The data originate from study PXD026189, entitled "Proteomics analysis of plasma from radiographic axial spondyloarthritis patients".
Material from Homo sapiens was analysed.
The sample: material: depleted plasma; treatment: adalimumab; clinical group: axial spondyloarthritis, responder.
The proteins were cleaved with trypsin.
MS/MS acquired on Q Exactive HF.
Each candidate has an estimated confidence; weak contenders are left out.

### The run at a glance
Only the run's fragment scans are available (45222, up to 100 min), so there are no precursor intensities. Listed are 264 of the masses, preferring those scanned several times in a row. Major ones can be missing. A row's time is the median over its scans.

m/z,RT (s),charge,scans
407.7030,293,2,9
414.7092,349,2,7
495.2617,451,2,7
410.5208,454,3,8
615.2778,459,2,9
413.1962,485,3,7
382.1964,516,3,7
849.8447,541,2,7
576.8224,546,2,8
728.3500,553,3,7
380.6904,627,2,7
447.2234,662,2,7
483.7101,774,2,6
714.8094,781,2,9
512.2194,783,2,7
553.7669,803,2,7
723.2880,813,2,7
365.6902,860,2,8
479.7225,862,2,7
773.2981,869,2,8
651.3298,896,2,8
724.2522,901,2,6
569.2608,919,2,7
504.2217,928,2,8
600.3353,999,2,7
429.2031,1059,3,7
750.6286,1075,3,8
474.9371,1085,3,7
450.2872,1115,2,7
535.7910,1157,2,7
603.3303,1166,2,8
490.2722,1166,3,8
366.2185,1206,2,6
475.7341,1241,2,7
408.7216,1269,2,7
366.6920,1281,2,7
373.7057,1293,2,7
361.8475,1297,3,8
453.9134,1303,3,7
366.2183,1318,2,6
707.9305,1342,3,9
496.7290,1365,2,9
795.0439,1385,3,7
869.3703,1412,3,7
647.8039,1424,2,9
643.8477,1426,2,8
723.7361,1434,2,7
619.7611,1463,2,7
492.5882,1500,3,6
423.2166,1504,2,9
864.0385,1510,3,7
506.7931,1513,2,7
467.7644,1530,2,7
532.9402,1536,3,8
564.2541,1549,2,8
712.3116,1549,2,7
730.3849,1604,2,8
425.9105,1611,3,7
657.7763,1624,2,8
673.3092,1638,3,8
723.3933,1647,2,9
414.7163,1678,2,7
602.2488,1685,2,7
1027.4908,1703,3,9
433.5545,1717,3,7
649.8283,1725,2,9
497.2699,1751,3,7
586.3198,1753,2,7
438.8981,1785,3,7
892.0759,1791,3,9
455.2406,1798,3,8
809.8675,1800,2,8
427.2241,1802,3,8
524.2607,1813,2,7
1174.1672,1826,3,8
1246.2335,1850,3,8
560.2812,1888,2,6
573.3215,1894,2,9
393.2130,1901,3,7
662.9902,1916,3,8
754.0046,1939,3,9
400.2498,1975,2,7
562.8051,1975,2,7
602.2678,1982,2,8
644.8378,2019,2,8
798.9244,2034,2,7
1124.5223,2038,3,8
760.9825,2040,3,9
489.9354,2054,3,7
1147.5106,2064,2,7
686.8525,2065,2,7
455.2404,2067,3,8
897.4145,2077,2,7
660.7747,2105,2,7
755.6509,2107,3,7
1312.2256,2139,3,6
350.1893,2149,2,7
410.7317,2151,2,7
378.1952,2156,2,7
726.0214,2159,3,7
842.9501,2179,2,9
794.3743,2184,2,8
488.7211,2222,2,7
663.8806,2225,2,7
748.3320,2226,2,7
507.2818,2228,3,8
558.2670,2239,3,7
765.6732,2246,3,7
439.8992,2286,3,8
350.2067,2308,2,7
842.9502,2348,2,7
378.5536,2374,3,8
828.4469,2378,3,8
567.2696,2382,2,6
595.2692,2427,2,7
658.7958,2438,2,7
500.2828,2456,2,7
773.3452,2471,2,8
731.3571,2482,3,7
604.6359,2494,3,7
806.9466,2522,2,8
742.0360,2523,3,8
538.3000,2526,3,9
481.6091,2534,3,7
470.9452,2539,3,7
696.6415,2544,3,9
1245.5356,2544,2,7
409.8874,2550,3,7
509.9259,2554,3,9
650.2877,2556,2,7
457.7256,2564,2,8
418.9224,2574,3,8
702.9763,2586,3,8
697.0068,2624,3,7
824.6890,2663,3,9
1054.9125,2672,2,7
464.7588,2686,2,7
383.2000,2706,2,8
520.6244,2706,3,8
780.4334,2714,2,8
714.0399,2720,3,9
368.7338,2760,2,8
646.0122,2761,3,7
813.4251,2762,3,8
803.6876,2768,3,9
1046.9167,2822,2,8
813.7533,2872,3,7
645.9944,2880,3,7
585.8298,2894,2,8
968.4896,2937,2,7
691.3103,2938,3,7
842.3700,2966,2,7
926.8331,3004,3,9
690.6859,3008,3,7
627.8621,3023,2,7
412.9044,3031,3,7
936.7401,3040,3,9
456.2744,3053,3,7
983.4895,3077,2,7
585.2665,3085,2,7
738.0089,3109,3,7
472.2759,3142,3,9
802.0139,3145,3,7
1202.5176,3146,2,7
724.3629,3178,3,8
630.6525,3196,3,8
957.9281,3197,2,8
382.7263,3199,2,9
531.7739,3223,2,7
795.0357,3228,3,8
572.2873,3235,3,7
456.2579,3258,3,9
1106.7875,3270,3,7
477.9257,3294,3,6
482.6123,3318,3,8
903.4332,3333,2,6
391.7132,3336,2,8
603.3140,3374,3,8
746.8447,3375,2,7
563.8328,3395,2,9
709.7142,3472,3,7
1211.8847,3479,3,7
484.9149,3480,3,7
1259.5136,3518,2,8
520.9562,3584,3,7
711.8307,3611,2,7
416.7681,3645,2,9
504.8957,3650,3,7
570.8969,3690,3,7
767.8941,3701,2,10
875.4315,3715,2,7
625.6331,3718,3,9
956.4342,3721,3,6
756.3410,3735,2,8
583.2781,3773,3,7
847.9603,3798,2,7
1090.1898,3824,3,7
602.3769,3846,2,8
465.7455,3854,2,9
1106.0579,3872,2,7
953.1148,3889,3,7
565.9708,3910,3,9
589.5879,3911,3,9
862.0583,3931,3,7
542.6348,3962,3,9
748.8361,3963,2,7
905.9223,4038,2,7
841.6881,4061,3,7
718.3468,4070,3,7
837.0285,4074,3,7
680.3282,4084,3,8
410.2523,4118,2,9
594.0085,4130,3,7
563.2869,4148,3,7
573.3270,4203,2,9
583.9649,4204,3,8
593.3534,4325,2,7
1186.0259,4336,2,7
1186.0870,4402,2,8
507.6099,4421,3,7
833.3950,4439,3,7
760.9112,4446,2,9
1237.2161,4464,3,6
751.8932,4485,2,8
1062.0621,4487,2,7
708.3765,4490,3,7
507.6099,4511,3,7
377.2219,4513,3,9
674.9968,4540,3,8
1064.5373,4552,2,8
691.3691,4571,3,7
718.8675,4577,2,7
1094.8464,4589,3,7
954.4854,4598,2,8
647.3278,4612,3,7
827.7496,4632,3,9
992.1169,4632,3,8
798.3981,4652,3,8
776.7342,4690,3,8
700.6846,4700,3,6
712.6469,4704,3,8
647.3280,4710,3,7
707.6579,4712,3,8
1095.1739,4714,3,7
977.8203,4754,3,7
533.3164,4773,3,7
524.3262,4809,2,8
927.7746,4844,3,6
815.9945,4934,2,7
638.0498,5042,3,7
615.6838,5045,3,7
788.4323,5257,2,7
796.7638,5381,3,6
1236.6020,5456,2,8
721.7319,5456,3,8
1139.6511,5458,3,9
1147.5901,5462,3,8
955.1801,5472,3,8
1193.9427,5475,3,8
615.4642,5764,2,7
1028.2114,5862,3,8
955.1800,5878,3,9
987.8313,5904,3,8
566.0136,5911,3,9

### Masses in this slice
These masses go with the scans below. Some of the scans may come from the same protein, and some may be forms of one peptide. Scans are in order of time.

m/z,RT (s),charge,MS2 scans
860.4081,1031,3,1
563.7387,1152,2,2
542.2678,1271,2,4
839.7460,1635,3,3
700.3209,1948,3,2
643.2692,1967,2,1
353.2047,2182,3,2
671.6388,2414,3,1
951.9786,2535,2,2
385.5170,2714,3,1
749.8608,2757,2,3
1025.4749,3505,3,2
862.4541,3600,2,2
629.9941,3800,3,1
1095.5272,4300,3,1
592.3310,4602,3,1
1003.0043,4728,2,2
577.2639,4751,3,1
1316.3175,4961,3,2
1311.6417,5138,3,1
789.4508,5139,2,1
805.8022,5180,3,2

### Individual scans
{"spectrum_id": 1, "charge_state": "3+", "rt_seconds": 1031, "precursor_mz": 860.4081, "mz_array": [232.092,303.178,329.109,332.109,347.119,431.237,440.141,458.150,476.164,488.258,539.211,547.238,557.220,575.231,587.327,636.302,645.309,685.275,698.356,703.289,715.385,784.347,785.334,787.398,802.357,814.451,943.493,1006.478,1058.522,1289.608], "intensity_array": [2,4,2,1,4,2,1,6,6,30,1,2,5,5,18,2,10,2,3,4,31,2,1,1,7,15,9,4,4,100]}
Proposed sequence: unassigned

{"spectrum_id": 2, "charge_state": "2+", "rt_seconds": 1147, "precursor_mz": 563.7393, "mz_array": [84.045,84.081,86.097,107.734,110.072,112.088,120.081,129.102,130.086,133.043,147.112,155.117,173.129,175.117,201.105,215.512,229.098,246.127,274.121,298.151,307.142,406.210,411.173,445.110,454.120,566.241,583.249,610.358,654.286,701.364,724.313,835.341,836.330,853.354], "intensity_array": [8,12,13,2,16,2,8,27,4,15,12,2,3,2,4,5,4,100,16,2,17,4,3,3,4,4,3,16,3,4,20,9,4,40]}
Proposed sequence: C[Carbamidomethyl]IEGTC[Carbamidomethyl]VC[Carbamidomethyl]K
ID confidence: 99%
Alternative assignments: -
Fragment ions: {"a2": 246.13, "y7": 853.35, "y1-H2O": 129.10, "y6": 724.31, "y2": 307.14, "b2": 274.12, "a1": 133.04, "imm. L/I": 86.10, "imm. K-NH3": 84.08, "y1": 147.11, "y7-H2O": 835.34, "imm. E-H2O": 84.05, "y4": 566.24, "y3": 406.21, "y1-NH3": 130.09, "y7-NH3": 836.33}

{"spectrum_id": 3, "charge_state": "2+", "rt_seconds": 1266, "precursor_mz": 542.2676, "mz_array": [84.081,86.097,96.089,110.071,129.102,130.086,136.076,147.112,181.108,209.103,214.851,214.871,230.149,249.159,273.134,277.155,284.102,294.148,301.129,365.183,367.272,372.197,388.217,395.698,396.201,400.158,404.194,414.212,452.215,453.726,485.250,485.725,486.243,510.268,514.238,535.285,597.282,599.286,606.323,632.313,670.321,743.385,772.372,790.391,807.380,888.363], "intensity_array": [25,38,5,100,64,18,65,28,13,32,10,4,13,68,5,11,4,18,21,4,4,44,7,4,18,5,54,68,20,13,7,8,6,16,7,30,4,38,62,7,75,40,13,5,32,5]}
Proposed sequence: LYHAFSAM[Oxidation]K
ID confidence: 99%
Alternative assignments: -
Fragment ions: {"imm. H": 110.07, "y6": 670.32, "a2": 249.16, "b3": 414.21, "imm. Y": 136.08, "y1-H2O": 129.10, "y6-CH4SO": 606.32, "y7++": 404.19, "y7-CH4SO++": 372.20, "y7-CH4SO": 743.39, "imm. L/I": 86.10, "y5": 599.29, "int HA": 209.10, "y7": 807.38, "y5-CH4SO": 535.29, "y1": 147.11, "imm. K-NH3": 84.08, "int YH": 301.13, "y4": 452.22, "y1-NH3": 130.09, "b3-H2O": 396.20, "y2": 294.15, "p-CH4SO++": 510.27, "y2-CH4SO": 230.15, "b7-H2O": 772.37, "int HA-CO": 181.11, "y8-CH4SO++": 453.73, "b2": 277.16, "y8++": 485.73, "b4": 485.25, "y4-CH4SO": 388.22, "b5": 632.31, "int YH-CO": 273.13, "b7": 790.39, "y3": 365.18, "b7++": 395.70}

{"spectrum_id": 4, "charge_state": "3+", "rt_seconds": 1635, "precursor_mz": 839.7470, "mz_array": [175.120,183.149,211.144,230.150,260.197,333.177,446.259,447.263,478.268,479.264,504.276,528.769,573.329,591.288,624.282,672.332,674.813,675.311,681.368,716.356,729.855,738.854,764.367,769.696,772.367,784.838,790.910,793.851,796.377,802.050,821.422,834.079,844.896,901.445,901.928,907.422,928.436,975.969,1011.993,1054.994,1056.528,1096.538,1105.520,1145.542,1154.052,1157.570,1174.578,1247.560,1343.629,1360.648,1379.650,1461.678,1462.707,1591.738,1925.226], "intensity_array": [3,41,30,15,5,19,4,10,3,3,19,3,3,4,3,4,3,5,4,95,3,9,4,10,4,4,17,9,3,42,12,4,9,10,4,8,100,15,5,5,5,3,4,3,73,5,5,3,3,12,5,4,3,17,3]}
Proposed sequence: MIDFAHVFPSNTIDEGYVYGLK via the M+1 peak
ID confidence: 35%
Alternative assignments: -
Fragment ions: {"b12": 1360.65, "y16++": 901.45, "y2": 260.20, "b7-H2O": 796.38, "b10": 1145.54, "y13++": 729.86, "b12-NH3": 1343.63}

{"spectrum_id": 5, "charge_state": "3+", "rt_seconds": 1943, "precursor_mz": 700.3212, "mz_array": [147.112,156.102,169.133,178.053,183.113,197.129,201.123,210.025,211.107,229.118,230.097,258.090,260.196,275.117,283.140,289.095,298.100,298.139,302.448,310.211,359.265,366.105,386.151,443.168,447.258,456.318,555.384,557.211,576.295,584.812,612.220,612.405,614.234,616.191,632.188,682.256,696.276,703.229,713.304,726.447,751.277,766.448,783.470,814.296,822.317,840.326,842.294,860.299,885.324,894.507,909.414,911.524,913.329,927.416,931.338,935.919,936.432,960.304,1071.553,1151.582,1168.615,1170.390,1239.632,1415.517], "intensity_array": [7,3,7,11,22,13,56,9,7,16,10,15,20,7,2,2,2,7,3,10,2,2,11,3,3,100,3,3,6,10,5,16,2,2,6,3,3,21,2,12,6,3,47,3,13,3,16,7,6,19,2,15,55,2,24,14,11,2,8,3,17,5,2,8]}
Proposed sequence: EVSSC[Carbamidomethyl]HC[Carbamidomethyl]APC[Carbamidomethyl]QGNGVPVLK
ID confidence: 99%
Alternative assignments: -
Fragment ions: {"y4": 456.32, "a2": 201.12, "b8-H2O": 913.33, "y8": 783.47, "b8": 931.34, "y2": 260.20, "y9-NH3": 894.51, "y11": 1168.62, "b7-H2O": 842.29, "b2": 229.12, "y6": 612.41, "int PC[Carbamidomethyl]": 258.09, "y9": 911.52, "y17++": 935.92, "int VP": 197.13, "b15++": 822.32, "y7": 726.45, "int PC[Carbamidomethyl]Q": 386.15, "int PVL": 310.21, "int PC[Carbamidomethyl]-CO": 230.10, "y11++": 584.81, "y10": 1071.55, "b7": 860.30, "y1": 147.11, "b2-H2O": 211.11, "b3-H2O": 298.14, "int VP-CO": 169.13, "y11-NH3++": 576.30, "int PC[Carbamidomethyl]QG": 443.17, "y8-NH3": 766.45, "y11-NH3": 1151.58, "int PC[Carbamidomethyl]QGN": 557.21, "y5": 555.38, "b6-H2O": 682.26, "int C[Carbamidomethyl]Q": 289.10, "y3": 359.27, "int PC[Carbamidomethyl]QGNG": 614.23, "y12": 1239.63, "y17-NH3++": 927.42}

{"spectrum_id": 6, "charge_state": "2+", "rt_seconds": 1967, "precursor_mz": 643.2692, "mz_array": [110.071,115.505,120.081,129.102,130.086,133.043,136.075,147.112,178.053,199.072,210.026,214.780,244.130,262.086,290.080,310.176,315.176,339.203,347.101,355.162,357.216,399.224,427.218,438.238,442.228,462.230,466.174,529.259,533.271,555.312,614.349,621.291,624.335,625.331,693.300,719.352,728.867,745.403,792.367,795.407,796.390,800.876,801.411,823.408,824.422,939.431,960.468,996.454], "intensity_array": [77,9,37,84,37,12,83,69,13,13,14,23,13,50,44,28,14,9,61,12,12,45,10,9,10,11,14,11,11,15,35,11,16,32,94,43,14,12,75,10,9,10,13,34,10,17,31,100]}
Proposed sequence: C[Carbamidomethyl]EGFVC[Carbamidomethyl]AQ[Deamidated]TGR
ID confidence: 95%
Alternative assignments: -
Fragment ions: {"y9": 996.45, "y6": 693.30, "y7": 792.37, "b3": 347.10, "a2": 262.09, "b2": 290.08, "imm. F": 120.08, "y8": 939.43, "y3-H2O": 315.18, "a1": 133.04, "y4": 462.23, "y5": 533.27}

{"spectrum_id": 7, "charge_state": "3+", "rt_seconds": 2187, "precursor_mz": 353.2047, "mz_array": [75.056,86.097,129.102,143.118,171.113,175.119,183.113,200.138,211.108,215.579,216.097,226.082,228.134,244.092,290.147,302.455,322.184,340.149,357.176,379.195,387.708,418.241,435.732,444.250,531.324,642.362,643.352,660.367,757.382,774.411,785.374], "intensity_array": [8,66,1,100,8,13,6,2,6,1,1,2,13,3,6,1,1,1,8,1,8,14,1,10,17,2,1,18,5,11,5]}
Proposed sequence: GILNEIKDR
ID confidence: 99%
Alternative assignments: -
Fragment ions: {"a2": 143.12, "imm. L/I": 86.10, "y5": 660.37, "y4": 531.32, "y3": 418.24, "y1": 175.12, "int LN": 228.13, "y6": 774.41, "y7++": 444.25, "b2": 171.11, "int LNE": 357.18, "y6++": 387.71, "y2": 290.15, "y6-NH3": 757.38, "int NE": 244.09, "int LN-CO": 200.14, "y5-H2O": 642.36, "int NE-H2O": 226.08, "y7-NH3++": 435.73, "int NE-CO": 216.10, "y6-NH3++": 379.20}

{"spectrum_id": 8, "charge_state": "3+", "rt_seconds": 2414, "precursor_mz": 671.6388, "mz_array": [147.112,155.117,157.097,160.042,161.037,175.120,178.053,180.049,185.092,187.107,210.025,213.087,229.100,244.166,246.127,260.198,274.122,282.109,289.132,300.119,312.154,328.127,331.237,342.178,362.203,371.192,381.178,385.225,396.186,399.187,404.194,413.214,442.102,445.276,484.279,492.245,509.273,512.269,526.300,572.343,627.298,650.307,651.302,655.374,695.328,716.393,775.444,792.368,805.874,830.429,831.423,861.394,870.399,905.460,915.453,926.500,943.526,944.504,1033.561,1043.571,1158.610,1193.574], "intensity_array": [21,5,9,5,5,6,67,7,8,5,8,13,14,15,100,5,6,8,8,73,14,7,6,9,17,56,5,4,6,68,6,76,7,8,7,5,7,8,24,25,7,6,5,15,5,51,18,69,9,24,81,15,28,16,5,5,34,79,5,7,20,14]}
Against scan 2, this peptide measures about 886.43 Da heavier. The peaks in common include that scan's b2 and y1. Moved by the same mass: that scan's y2 to 1193.57 (y9 here).
Proposed sequence: C[Carbamidomethyl]IEGTC[Carbamidomethyl]VC[Carbamidomethyl]KLPYQC[Carbamidomethyl]PK
ID confidence: 99%
Alternative assignments: -
Fragment ions: {"a2": 246.13, "y6": 792.37, "y14++": 870.40, "y1": 147.11, "y7": 905.46, "y2": 244.17, "y14-H2O++": 861.39, "y9": 1193.57, "y13++": 805.87, "b2": 274.12, "y3": 404.19, "y5": 695.33, "y8": 1033.56}

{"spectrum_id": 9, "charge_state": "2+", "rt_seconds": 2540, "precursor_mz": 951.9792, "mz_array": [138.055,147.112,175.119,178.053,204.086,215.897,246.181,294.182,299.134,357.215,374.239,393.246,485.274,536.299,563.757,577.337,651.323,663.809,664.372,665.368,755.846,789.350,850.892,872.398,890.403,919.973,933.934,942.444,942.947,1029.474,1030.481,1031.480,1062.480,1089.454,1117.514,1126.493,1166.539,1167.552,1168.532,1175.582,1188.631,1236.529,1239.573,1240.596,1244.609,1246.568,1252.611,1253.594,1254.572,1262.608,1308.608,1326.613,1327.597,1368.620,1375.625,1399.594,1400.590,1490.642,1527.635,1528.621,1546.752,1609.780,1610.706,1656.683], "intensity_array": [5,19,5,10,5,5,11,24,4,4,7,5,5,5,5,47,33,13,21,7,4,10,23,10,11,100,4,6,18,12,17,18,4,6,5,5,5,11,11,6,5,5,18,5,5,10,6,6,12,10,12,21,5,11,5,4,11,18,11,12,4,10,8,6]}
Proposed sequence: HRLEDM[Oxidation]EQALSPSVFK
ID confidence: 90%
Alternative assignments: -
Fragment ions: {"p-CH4SO++": 919.97, "y5": 577.34, "b5": 651.32, "y2": 294.18, "b11": 1326.61, "y6": 664.37, "y1": 147.11, "b10": 1239.57, "b11++": 663.81, "b11-H2O": 1308.61, "b11-CH4SO": 1262.61, "b14": 1609.78, "y11": 1252.61, "b10-CH4SO": 1175.58, "y3": 393.25, "y11-CH4SO": 1188.63, "b9++": 563.76, "b9": 1126.49, "b4": 536.30, "b13++": 755.85}

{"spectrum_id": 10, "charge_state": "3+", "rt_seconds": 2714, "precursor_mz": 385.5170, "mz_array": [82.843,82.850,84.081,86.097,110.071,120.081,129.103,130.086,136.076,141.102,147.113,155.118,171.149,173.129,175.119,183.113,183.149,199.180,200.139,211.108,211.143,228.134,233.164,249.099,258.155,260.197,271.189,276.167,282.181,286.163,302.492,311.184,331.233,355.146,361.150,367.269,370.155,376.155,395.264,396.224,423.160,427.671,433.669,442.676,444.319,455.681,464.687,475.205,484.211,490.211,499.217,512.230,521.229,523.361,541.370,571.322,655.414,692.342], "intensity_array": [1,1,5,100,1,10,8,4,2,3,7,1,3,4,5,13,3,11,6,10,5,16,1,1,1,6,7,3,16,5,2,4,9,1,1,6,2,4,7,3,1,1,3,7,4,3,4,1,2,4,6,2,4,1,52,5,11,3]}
Proposed sequence: unknown

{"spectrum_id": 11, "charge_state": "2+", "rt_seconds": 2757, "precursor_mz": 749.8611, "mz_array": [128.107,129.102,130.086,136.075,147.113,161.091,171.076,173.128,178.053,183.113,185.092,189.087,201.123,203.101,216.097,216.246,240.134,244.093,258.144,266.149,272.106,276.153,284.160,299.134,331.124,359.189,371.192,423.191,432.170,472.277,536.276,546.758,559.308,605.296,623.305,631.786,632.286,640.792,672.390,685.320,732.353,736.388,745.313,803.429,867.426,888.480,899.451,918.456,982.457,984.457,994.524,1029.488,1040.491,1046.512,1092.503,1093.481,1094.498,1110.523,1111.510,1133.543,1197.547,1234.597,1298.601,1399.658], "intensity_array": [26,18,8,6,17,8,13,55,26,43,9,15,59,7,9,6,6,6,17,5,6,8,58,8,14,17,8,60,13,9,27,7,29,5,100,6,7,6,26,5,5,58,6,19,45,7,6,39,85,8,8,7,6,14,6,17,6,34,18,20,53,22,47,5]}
Proposed sequence: VTTSQDMLSIM[Oxidation]EK
ID confidence: 99%
Alternative assignments: -
Fragment ions: {"y5": 623.31, "y8": 982.46, "y3": 423.19, "b2": 201.12, "y6": 736.39, "b3-H2O": 284.16, "a2": 173.13, "y10": 1197.55, "y11": 1298.60, "y7": 867.43, "b2-H2O": 183.11, "y8-CH4SO": 918.46, "y9": 1110.52, "y5-CH4SO": 559.31, "y4": 536.28, "y6-CH4SO": 672.39, "y11-CH4SO": 1234.60, "y10-CH4SO": 1133.54, "y7-CH4SO": 803.43, "y1-H2O": 129.10, "y9-NH3": 1093.48, "y1": 147.11, "y2-H2O": 258.14, "y3-CH4SO": 359.19, "int TS": 189.09, "int SQD": 331.12, "y9-CH4SO": 1046.51, "int TS-H2O": 171.08, "int TSQD": 432.17, "y4-CH4SO": 472.28, "int SQ": 216.10, "int TT-H2O": 185.09, "y1-NH3": 130.09, "y2": 276.15, "b4-H2O": 371.19, "int TS-CO": 161.09, "b6": 632.29, "y9-H2O++": 546.76, "int TT": 203.10, "y11-H2O++": 640.79, "y9-H2O": 1092.50, "int QD": 244.09, "b7-H2O": 745.31, "y12": 1399.66, "y5-H2O": 605.30}

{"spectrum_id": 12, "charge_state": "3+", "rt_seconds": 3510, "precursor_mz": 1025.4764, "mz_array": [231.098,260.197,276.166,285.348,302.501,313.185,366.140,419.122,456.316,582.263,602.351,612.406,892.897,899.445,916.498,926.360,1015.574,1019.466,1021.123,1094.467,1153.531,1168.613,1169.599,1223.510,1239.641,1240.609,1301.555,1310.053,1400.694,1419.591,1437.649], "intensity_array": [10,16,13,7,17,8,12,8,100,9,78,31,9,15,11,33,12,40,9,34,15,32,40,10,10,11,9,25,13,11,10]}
Proposed sequence: QALEEFQ[Deamidated]KEVSSC[Carbamidomethyl]HC[Carbamidomethyl]APC[Carbamidomethyl]QGN[Deamidated]GVPVLK
ID confidence: 25%
Alternative assignments: QALEEFQKEVSSC[Carbamidomethyl]HC[Carbamidomethyl]APC[Carbamidomethyl]Q[Deamidated]GNGVPVLK via the M+1 peak (25%)
Fragment ions under the best match: {"y4": 456.32, "y11": 1169.60, "p-H2O+++": 1019.47, "y6": 612.41, "b23++": 1310.05, "y2": 260.20, "b21-NH3++": 1223.51, "b23-NH3++": 1301.56, "y16++": 892.90, "b3": 313.19}

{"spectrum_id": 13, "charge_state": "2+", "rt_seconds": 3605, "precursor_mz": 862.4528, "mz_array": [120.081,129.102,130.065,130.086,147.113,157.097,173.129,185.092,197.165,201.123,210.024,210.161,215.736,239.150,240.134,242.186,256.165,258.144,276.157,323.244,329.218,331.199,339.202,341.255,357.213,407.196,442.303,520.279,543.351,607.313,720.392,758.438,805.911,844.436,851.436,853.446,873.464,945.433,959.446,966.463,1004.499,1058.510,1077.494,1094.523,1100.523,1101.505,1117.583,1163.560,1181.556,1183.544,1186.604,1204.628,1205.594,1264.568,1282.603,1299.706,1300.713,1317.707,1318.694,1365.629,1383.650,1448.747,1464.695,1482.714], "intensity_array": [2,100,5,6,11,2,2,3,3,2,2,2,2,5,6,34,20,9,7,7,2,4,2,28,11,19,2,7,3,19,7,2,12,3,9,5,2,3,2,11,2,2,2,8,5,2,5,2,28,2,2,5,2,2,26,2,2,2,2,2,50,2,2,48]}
Proposed sequence: IKVTTSQDMLSIMEK
ID confidence: 99%
Alternative assignments: -
Fragment ions: {"y1-H2O": 129.10, "y12": 1383.65, "y13": 1482.71, "b2": 242.19, "b3": 341.26, "y10": 1181.56, "y11": 1282.60, "y5": 607.31, "y3": 407.20, "y14++": 805.91, "y8": 966.46, "y1": 147.11, "y2-H2O": 258.14, "y7": 851.44, "y9": 1094.52, "y2": 276.16, "b3-H2O": 323.24, "y4": 520.28, "y6": 720.39, "y1-NH3": 130.09, "b11": 1204.63, "p-H2O++": 853.45, "b10": 1117.58, "b5": 543.35, "int VT": 201.12, "b4": 442.30, "y9-NH3": 1077.49, "b13": 1448.75, "b11-H2O": 1186.60, "int KVT": 329.22, "b8": 873.46, "b12": 1317.71, "b12-H2O M+1": 1300.71, "y13-H2O": 1464.70, "b7": 758.44, "int VT-CO": 173.13, "y12-H2O": 1365.63, "b9": 1004.50, "b12-H2O": 1299.71}

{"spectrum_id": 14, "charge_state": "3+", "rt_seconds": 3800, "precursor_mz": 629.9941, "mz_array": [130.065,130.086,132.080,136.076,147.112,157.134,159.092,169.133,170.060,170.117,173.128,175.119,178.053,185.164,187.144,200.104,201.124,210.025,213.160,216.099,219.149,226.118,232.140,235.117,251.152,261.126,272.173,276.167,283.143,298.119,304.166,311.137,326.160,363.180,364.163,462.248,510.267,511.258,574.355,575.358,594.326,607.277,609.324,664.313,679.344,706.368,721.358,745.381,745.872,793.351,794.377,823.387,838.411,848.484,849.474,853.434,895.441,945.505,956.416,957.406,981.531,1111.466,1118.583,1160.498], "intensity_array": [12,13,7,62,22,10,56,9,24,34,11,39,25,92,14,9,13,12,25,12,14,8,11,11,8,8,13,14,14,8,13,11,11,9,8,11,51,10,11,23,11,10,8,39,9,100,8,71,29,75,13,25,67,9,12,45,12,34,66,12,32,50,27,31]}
Proposed sequence: VLWDQQHKFPVFMGR
ID confidence: 98%
Alternative assignments: -
Fragment ions: {"y6": 706.37, "a2": 185.16, "y12++": 745.38, "y13++": 838.41, "imm. W": 159.09, "y7": 853.43, "y1": 175.12, "y8": 981.53, "y9": 1118.58, "b2": 213.16, "y2": 232.14, "y3": 363.18, "y11-NH3++": 679.34, "y5": 609.32}

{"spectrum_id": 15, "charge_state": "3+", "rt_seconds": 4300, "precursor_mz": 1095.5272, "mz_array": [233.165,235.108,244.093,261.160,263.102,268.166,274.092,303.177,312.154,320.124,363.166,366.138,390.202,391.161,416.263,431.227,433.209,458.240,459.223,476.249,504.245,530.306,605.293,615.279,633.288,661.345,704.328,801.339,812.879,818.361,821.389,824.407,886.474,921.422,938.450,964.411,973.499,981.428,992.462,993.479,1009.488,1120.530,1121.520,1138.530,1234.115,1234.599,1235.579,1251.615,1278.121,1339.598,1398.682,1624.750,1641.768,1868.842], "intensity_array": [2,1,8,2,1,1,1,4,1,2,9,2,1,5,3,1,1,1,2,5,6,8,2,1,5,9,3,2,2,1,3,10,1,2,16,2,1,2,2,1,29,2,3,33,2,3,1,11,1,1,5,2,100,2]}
Proposed sequence: NIEAGKDDGLTDAQQQFSVKETNFSEGNLK via the M+1 peak
ID confidence: 40%
Alternative assignments: N[Deamidated]IEAGKDDGLTDAQQQFSVKETNFSEGNLK (5%)
Fragment ions under the best match: {"y10": 1138.53, "y9": 1009.49, "int QFS": 363.17, "y10-NH3": 1121.52, "y10-H2O": 1120.53, "y9-NH3": 992.46, "b12++": 615.28}

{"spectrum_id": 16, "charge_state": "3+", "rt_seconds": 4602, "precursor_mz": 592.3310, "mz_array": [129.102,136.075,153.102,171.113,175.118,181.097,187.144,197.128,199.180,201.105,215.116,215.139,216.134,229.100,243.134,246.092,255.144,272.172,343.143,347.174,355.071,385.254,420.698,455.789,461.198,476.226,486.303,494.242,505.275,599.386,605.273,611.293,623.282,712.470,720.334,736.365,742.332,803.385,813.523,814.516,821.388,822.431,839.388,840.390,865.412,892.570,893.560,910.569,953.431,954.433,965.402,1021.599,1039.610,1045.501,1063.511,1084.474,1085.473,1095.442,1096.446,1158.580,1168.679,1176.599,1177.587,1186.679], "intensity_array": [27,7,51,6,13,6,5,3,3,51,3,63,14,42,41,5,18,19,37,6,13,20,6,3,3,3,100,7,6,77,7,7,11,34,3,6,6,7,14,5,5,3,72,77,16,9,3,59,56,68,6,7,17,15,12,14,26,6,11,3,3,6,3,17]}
Proposed sequence: LEMSKFQ[Deamidated]PTLLTLPR
ID confidence: 99%
Alternative assignments: -
Fragment ions: {"y4": 486.30, "y5": 599.39, "a2": 215.14, "y8": 910.57, "b2": 243.13, "y6": 712.47, "y3": 385.25, "y2": 272.17, "y2-NH3": 255.14, "y9": 1039.61, "y10": 1186.68, "b7": 865.41, "b9-H2O": 1045.50, "int SK": 216.13, "y7": 813.52, "y1": 175.12, "b9": 1063.51, "int MSKF": 494.24, "y9-H2O": 1021.60, "b10": 1176.60, "b6": 736.37, "int MSK": 347.17, "y8++": 455.79, "y10-H2O": 1168.68, "b10-H2O": 1158.58}

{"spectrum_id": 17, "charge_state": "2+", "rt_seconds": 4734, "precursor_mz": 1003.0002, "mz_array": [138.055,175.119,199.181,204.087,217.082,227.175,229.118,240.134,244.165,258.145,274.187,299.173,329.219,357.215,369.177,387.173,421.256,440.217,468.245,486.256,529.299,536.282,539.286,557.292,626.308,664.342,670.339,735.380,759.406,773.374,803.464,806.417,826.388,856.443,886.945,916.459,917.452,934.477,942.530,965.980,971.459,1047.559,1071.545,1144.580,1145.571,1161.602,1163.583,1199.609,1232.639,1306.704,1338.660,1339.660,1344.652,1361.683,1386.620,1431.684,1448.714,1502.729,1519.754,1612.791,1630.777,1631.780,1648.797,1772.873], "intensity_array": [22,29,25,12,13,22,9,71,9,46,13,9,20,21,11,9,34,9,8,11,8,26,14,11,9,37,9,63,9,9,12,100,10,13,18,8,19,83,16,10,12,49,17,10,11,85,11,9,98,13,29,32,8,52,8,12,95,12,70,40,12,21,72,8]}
Proposed sequence: GSLVQ[Deamidated]ASEANLQAAQDFVR
ID confidence: 99%
Alternative assignments: -
Fragment ions: {"y7": 806.42, "y11": 1232.64, "y13": 1448.71, "y10": 1161.60, "y8": 934.48, "y15": 1648.80, "b3-H2O": 240.13, "y14": 1519.75, "y6": 735.38, "y12": 1361.68, "y9": 1047.56, "b3": 258.15, "y5": 664.34, "y3": 421.26, "y1": 175.12, "y4": 536.28, "b4": 357.22, "y15-NH3": 1631.78, "a4": 329.22, "y8-NH3": 917.45, "b6-H2O": 539.29, "y2": 274.19, "int SE": 217.08, "y14-NH3": 1502.73, "y15-H2O": 1630.78, "y13-NH3": 1431.68, "b6": 557.29, "b5": 486.26, "y10-NH3": 1144.58, "y18-NH3++": 965.98, "b9-H2O": 826.39, "b8": 773.37, "int ANL": 299.17, "int VQ[Deamidated]": 229.12, "b5-H2O": 468.25, "y8-H2O": 916.46, "a6": 529.30, "y12-NH3": 1344.65}

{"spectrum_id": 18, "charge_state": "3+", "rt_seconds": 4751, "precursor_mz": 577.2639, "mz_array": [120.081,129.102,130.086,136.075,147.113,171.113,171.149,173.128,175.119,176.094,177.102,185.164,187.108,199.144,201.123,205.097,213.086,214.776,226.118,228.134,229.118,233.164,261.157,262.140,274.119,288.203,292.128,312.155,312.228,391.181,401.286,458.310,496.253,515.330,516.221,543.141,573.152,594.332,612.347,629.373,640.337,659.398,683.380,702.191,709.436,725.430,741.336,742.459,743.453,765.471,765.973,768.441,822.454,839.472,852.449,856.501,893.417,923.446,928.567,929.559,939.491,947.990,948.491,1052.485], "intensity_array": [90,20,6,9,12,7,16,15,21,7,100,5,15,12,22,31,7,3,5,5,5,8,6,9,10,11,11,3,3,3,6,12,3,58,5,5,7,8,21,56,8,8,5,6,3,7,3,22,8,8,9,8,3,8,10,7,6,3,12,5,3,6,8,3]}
Proposed sequence: GFSLDEATNLNGGLLR, carrying an iron(III) ion in place of three protons (+52.911 Da) at an undetermined site
ID confidence: 90%
Alternative assignments: -
Fragment ions: {"a2": 177.10, "imm. F": 120.08, "y5": 515.33, "y6": 629.37, "b2": 205.10, "int SL": 201.12, "y7": 742.46, "y6-NH3": 612.35, "y1": 175.12, "int SL-CO": 173.13, "y4": 458.31, "b3": 292.13, "y2": 288.20, "b3-H2O": 274.12, "y8-NH3": 839.47, "y8": 856.50, "b5": 573.15, "int GL": 171.11, "y7-NH3": 725.43, "b6": 702.19, "y3": 401.29, "int NL": 228.13}

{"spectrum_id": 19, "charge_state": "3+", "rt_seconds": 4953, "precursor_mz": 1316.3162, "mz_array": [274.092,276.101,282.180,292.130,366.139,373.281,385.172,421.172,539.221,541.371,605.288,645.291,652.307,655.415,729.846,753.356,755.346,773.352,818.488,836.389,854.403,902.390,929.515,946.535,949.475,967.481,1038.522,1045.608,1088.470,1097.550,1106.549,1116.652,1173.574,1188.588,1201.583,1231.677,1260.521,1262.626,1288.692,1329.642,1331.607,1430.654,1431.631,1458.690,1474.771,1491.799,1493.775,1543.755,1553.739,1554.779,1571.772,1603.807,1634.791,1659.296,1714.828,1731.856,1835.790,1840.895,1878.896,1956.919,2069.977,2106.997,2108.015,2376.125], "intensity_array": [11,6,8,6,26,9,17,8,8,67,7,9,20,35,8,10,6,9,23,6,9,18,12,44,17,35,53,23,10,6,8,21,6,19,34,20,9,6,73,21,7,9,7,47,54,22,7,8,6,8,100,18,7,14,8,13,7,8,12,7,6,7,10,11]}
Proposed sequence: GGASEHITTLAYQELPTADLM[Oxidation]QEWGDAVQYNPAIIK
ID confidence: 99%
Alternative assignments: -
Fragment ions: {"b15": 1571.77, "y12": 1288.69, "y5": 541.37, "y13": 1474.77, "b11": 1038.52, "b14": 1458.69, "y8": 946.54, "y6": 655.42, "b10": 967.48, "b12": 1201.58, "y7": 818.49, "y9": 1045.61, "y10": 1116.65, "b13": 1329.64, "b7": 652.31, "y11": 1231.68, "y21++": 1188.59, "y14": 1603.81, "b10-H2O": 949.48, "int PTAD": 385.17, "y15": 1731.86, "y8-NH3": 929.52, "y16": 1878.90, "y21": 2376.13, "y18 M+1": 2108.02, "b8": 753.36, "b9": 854.40, "y3": 373.28, "int PTADLM[Oxidation]": 645.29, "int YQE": 421.17, "y15-NH3": 1714.83, "b14++": 729.85, "b6": 539.22, "int PAI": 282.18, "b18": 1840.90, "y18": 2107.00, "b15-H2O": 1553.74, "int YQ": 292.13, "b9-H2O": 836.39, "int M[Oxidation]Q": 276.10}

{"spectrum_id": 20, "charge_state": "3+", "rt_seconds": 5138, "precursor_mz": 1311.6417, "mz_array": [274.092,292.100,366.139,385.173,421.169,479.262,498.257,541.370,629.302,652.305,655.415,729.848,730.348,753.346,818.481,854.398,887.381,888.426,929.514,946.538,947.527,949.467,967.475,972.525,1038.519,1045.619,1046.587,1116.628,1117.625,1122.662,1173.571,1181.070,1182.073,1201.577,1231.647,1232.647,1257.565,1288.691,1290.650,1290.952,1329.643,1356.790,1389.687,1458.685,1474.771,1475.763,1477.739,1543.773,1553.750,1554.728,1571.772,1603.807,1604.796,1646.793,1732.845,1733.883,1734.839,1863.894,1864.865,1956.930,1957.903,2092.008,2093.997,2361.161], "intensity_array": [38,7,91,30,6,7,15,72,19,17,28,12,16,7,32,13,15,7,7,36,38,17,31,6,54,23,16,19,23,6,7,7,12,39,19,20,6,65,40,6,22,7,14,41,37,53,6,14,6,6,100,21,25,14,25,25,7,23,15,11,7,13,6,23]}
Proposed sequence: GGASEHITTLAYQELPTADLMQ[Deamidated]EWGDAVQYNPAIIK via the M+1 peak
ID confidence: 90%
Alternative assignments: -
Fragment ions: {"b15": 1571.77, "y5": 541.37, "y12": 1288.69, "b11": 1038.52, "y13 M+1": 1475.76, "b14": 1458.69, "b12": 1201.58, "y13": 1474.77, "y8": 946.54, "y7": 818.48, "b10": 967.48, "int PTAD": 385.17, "y6": 655.42, "y15": 1732.85, "y9": 1045.62, "y16": 1863.89, "y10 M+1": 1117.63, "y21": 2361.16, "b13": 1329.64, "y14": 1603.81, "y10": 1116.63, "b7": 652.31, "b10-H2O": 949.47, "b14++ M+1": 730.35, "int PTADL": 498.26, "a15": 1543.77, "b9": 854.40, "y18": 2092.01, "b14++": 729.85, "y8-NH3": 929.51, "b8": 753.35, "y21++": 1181.07, "int YQE": 421.17, "b15-H2O": 1553.75, "b15-NH3": 1554.73}

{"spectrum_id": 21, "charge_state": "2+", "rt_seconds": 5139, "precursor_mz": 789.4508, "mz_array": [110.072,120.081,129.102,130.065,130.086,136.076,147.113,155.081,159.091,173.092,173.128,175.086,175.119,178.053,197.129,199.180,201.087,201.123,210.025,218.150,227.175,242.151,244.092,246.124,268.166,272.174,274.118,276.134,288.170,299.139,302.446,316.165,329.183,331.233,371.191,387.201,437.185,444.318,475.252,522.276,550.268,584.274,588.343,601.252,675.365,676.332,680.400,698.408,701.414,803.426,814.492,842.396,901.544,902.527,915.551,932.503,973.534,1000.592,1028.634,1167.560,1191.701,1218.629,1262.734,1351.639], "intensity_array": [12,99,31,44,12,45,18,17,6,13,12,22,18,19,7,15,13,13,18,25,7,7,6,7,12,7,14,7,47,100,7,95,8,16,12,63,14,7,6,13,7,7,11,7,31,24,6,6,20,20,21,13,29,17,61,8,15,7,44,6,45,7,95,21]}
Proposed sequence: LW[Oxidation]AYLTIQELLAK
ID confidence: 75%
Alternative assignments: -
Fragment ions: {"y11": 1262.73, "b2": 316.17, "b3": 387.20, "y8": 915.55, "a2": 288.17, "imm. Y": 136.08, "y10": 1191.70, "y9": 1028.63, "y1-H2O": 129.10, "y2": 218.15, "y7": 814.49, "y6": 701.41, "y1": 147.11, "y3": 331.23, "int LL-CO": 199.18, "int W[Oxidation]AY": 437.19, "int W[Oxidation]A": 274.12, "y2-NH3": 201.12, "y1-NH3": 130.09, "int IQE": 371.19, "b4": 550.27, "int IQ": 242.15, "int W[Oxidation]A-CO": 246.12, "y4": 444.32, "int LL": 227.18, "imm. W": 159.09}

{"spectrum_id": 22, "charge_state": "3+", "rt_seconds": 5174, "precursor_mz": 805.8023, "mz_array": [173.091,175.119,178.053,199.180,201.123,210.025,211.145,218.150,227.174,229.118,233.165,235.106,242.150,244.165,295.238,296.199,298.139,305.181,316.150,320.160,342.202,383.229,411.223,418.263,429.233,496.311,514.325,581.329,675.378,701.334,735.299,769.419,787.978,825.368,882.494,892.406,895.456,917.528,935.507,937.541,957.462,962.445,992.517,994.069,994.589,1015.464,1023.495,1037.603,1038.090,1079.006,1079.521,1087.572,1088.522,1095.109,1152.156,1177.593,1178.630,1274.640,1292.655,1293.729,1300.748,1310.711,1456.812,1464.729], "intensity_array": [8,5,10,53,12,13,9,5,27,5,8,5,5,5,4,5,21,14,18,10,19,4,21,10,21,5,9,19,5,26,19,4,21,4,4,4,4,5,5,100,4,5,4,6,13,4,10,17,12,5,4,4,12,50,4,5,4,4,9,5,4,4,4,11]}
Proposed sequence: LLDSLPSDTRLVLLNAIYLSAK
ID confidence: 99%
Alternative assignments: -
Fragment ions: {"y17++": 937.54, "a2": 199.18, "y20++": 1095.11, "b2": 227.17, "b4-H2O": 411.22, "y14++": 787.98, "int LDS-H2O": 298.14, "b4": 429.23, "y5": 581.33, "b3": 342.20, "int LDS": 316.15, "y19++": 1037.60, "y3": 305.18, "y2-NH3": 201.12, "y4": 418.26, "int LP": 211.15, "y18++": 994.07, "y2": 218.15, "int LD": 229.12, "y7++": 383.23, "b12": 1310.71}

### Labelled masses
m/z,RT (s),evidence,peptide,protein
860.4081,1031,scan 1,not assigned,-
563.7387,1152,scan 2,C[Carbamidomethyl]IEGTC[Carbamidomethyl]VC[Carbamidomethyl]K,CFI
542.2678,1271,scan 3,LYHAFSAM[Oxidation]K,SERPING1
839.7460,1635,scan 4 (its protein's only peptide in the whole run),MIDFAHVFPSNTIDEGYVYGLK via the M+1 peak (only a guess),"IPMK, if the peptide is right (rests on one peptide)"
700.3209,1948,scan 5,EVSSC[Carbamidomethyl]HC[Carbamidomethyl]APC[Carbamidomethyl]QGNGVPVLK,C8B
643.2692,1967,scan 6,C[Carbamidomethyl]EGFVC[Carbamidomethyl]AQ[Deamidated]TGR,C8B
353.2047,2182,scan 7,GILNEIKDR,C8B
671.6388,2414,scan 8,C[Carbamidomethyl]IEGTC[Carbamidomethyl]VC[Carbamidomethyl]KLPYQC[Carbamidomethyl]PK,CFI
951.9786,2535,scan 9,HRLEDM[Oxidation]EQALSPSVFK,SERPING1
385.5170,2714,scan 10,not assigned,-
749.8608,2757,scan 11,VTTSQDMLSIM[Oxidation]EK,SERPING1
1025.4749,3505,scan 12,QALEEFQ[Deamidated]KEVSSC[Carbamidomethyl]HC[Carbamidomethyl]APC[Carbamidomethyl]QGN[Deamidated]GVPVLK (only a guess),"C8B, if the peptide is right"
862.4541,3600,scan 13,IKVTTSQDMLSIMEK,SERPING1
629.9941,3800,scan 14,VLWDQQHKFPVFMGR,SERPING1
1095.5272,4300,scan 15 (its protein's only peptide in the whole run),NIEAGKDDGLTDAQQQFSVKETNFSEGNLK via the M+1 peak (only a guess),"ASH1L, if the peptide is right (rests on one peptide)"
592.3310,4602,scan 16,LEMSKFQ[Deamidated]PTLLTLPR,SERPING1
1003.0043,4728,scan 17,GSLVQ[Deamidated]ASEANLQAAQDFVR,ITIH1
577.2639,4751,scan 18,"GFSLDEATNLNGGLLR plus an iron(III) ion in place of three protons (+52.911 Da), site not determined",ITIH1
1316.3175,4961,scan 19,GGASEHITTLAYQELPTADLM[Oxidation]QEWGDAVQYNPAIIK,C8B
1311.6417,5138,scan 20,GGASEHITTLAYQELPTADLMQ[Deamidated]EWGDAVQYNPAIIK via the M+1 peak,C8B
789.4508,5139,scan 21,LW[Oxidation]AYLTIQELLAK (uncertain),"ITIH1, if the peptide is right"
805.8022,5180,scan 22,LLDSLPSDTRLVLLNAIYLSAK,SERPING1

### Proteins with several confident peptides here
- Scans 2 and 8: 2 peptides of Complement factor I (CFI, P05156). These scans cover residues 54-69 of its 583 residues.
- Scans 3, 9, 11, 13, 14, 16 and 22: 7 peptides of Plasma protease C1 inhibitor (SERPING1, P05155). These scans cover residues 153-161, 277-298, 365-380, 386-415 and 480-494 of its 500 residues.
- Scans 5, 6, 7, 19 and 20: 4 peptides of Complement component C8 beta chain (C8B, P07358). These scans cover residues 122-132, 405-413, 429-464 and 499-517 of its 591 residues. Scan 12 may belong here too.
- Scans 17 and 18: 2 peptides of Inter-alpha-trypsin inhibitor heavy chain H1 (ITIH1, P19827). These scans cover residues 342-376 of its 911 residues. Scan 21 may belong here too.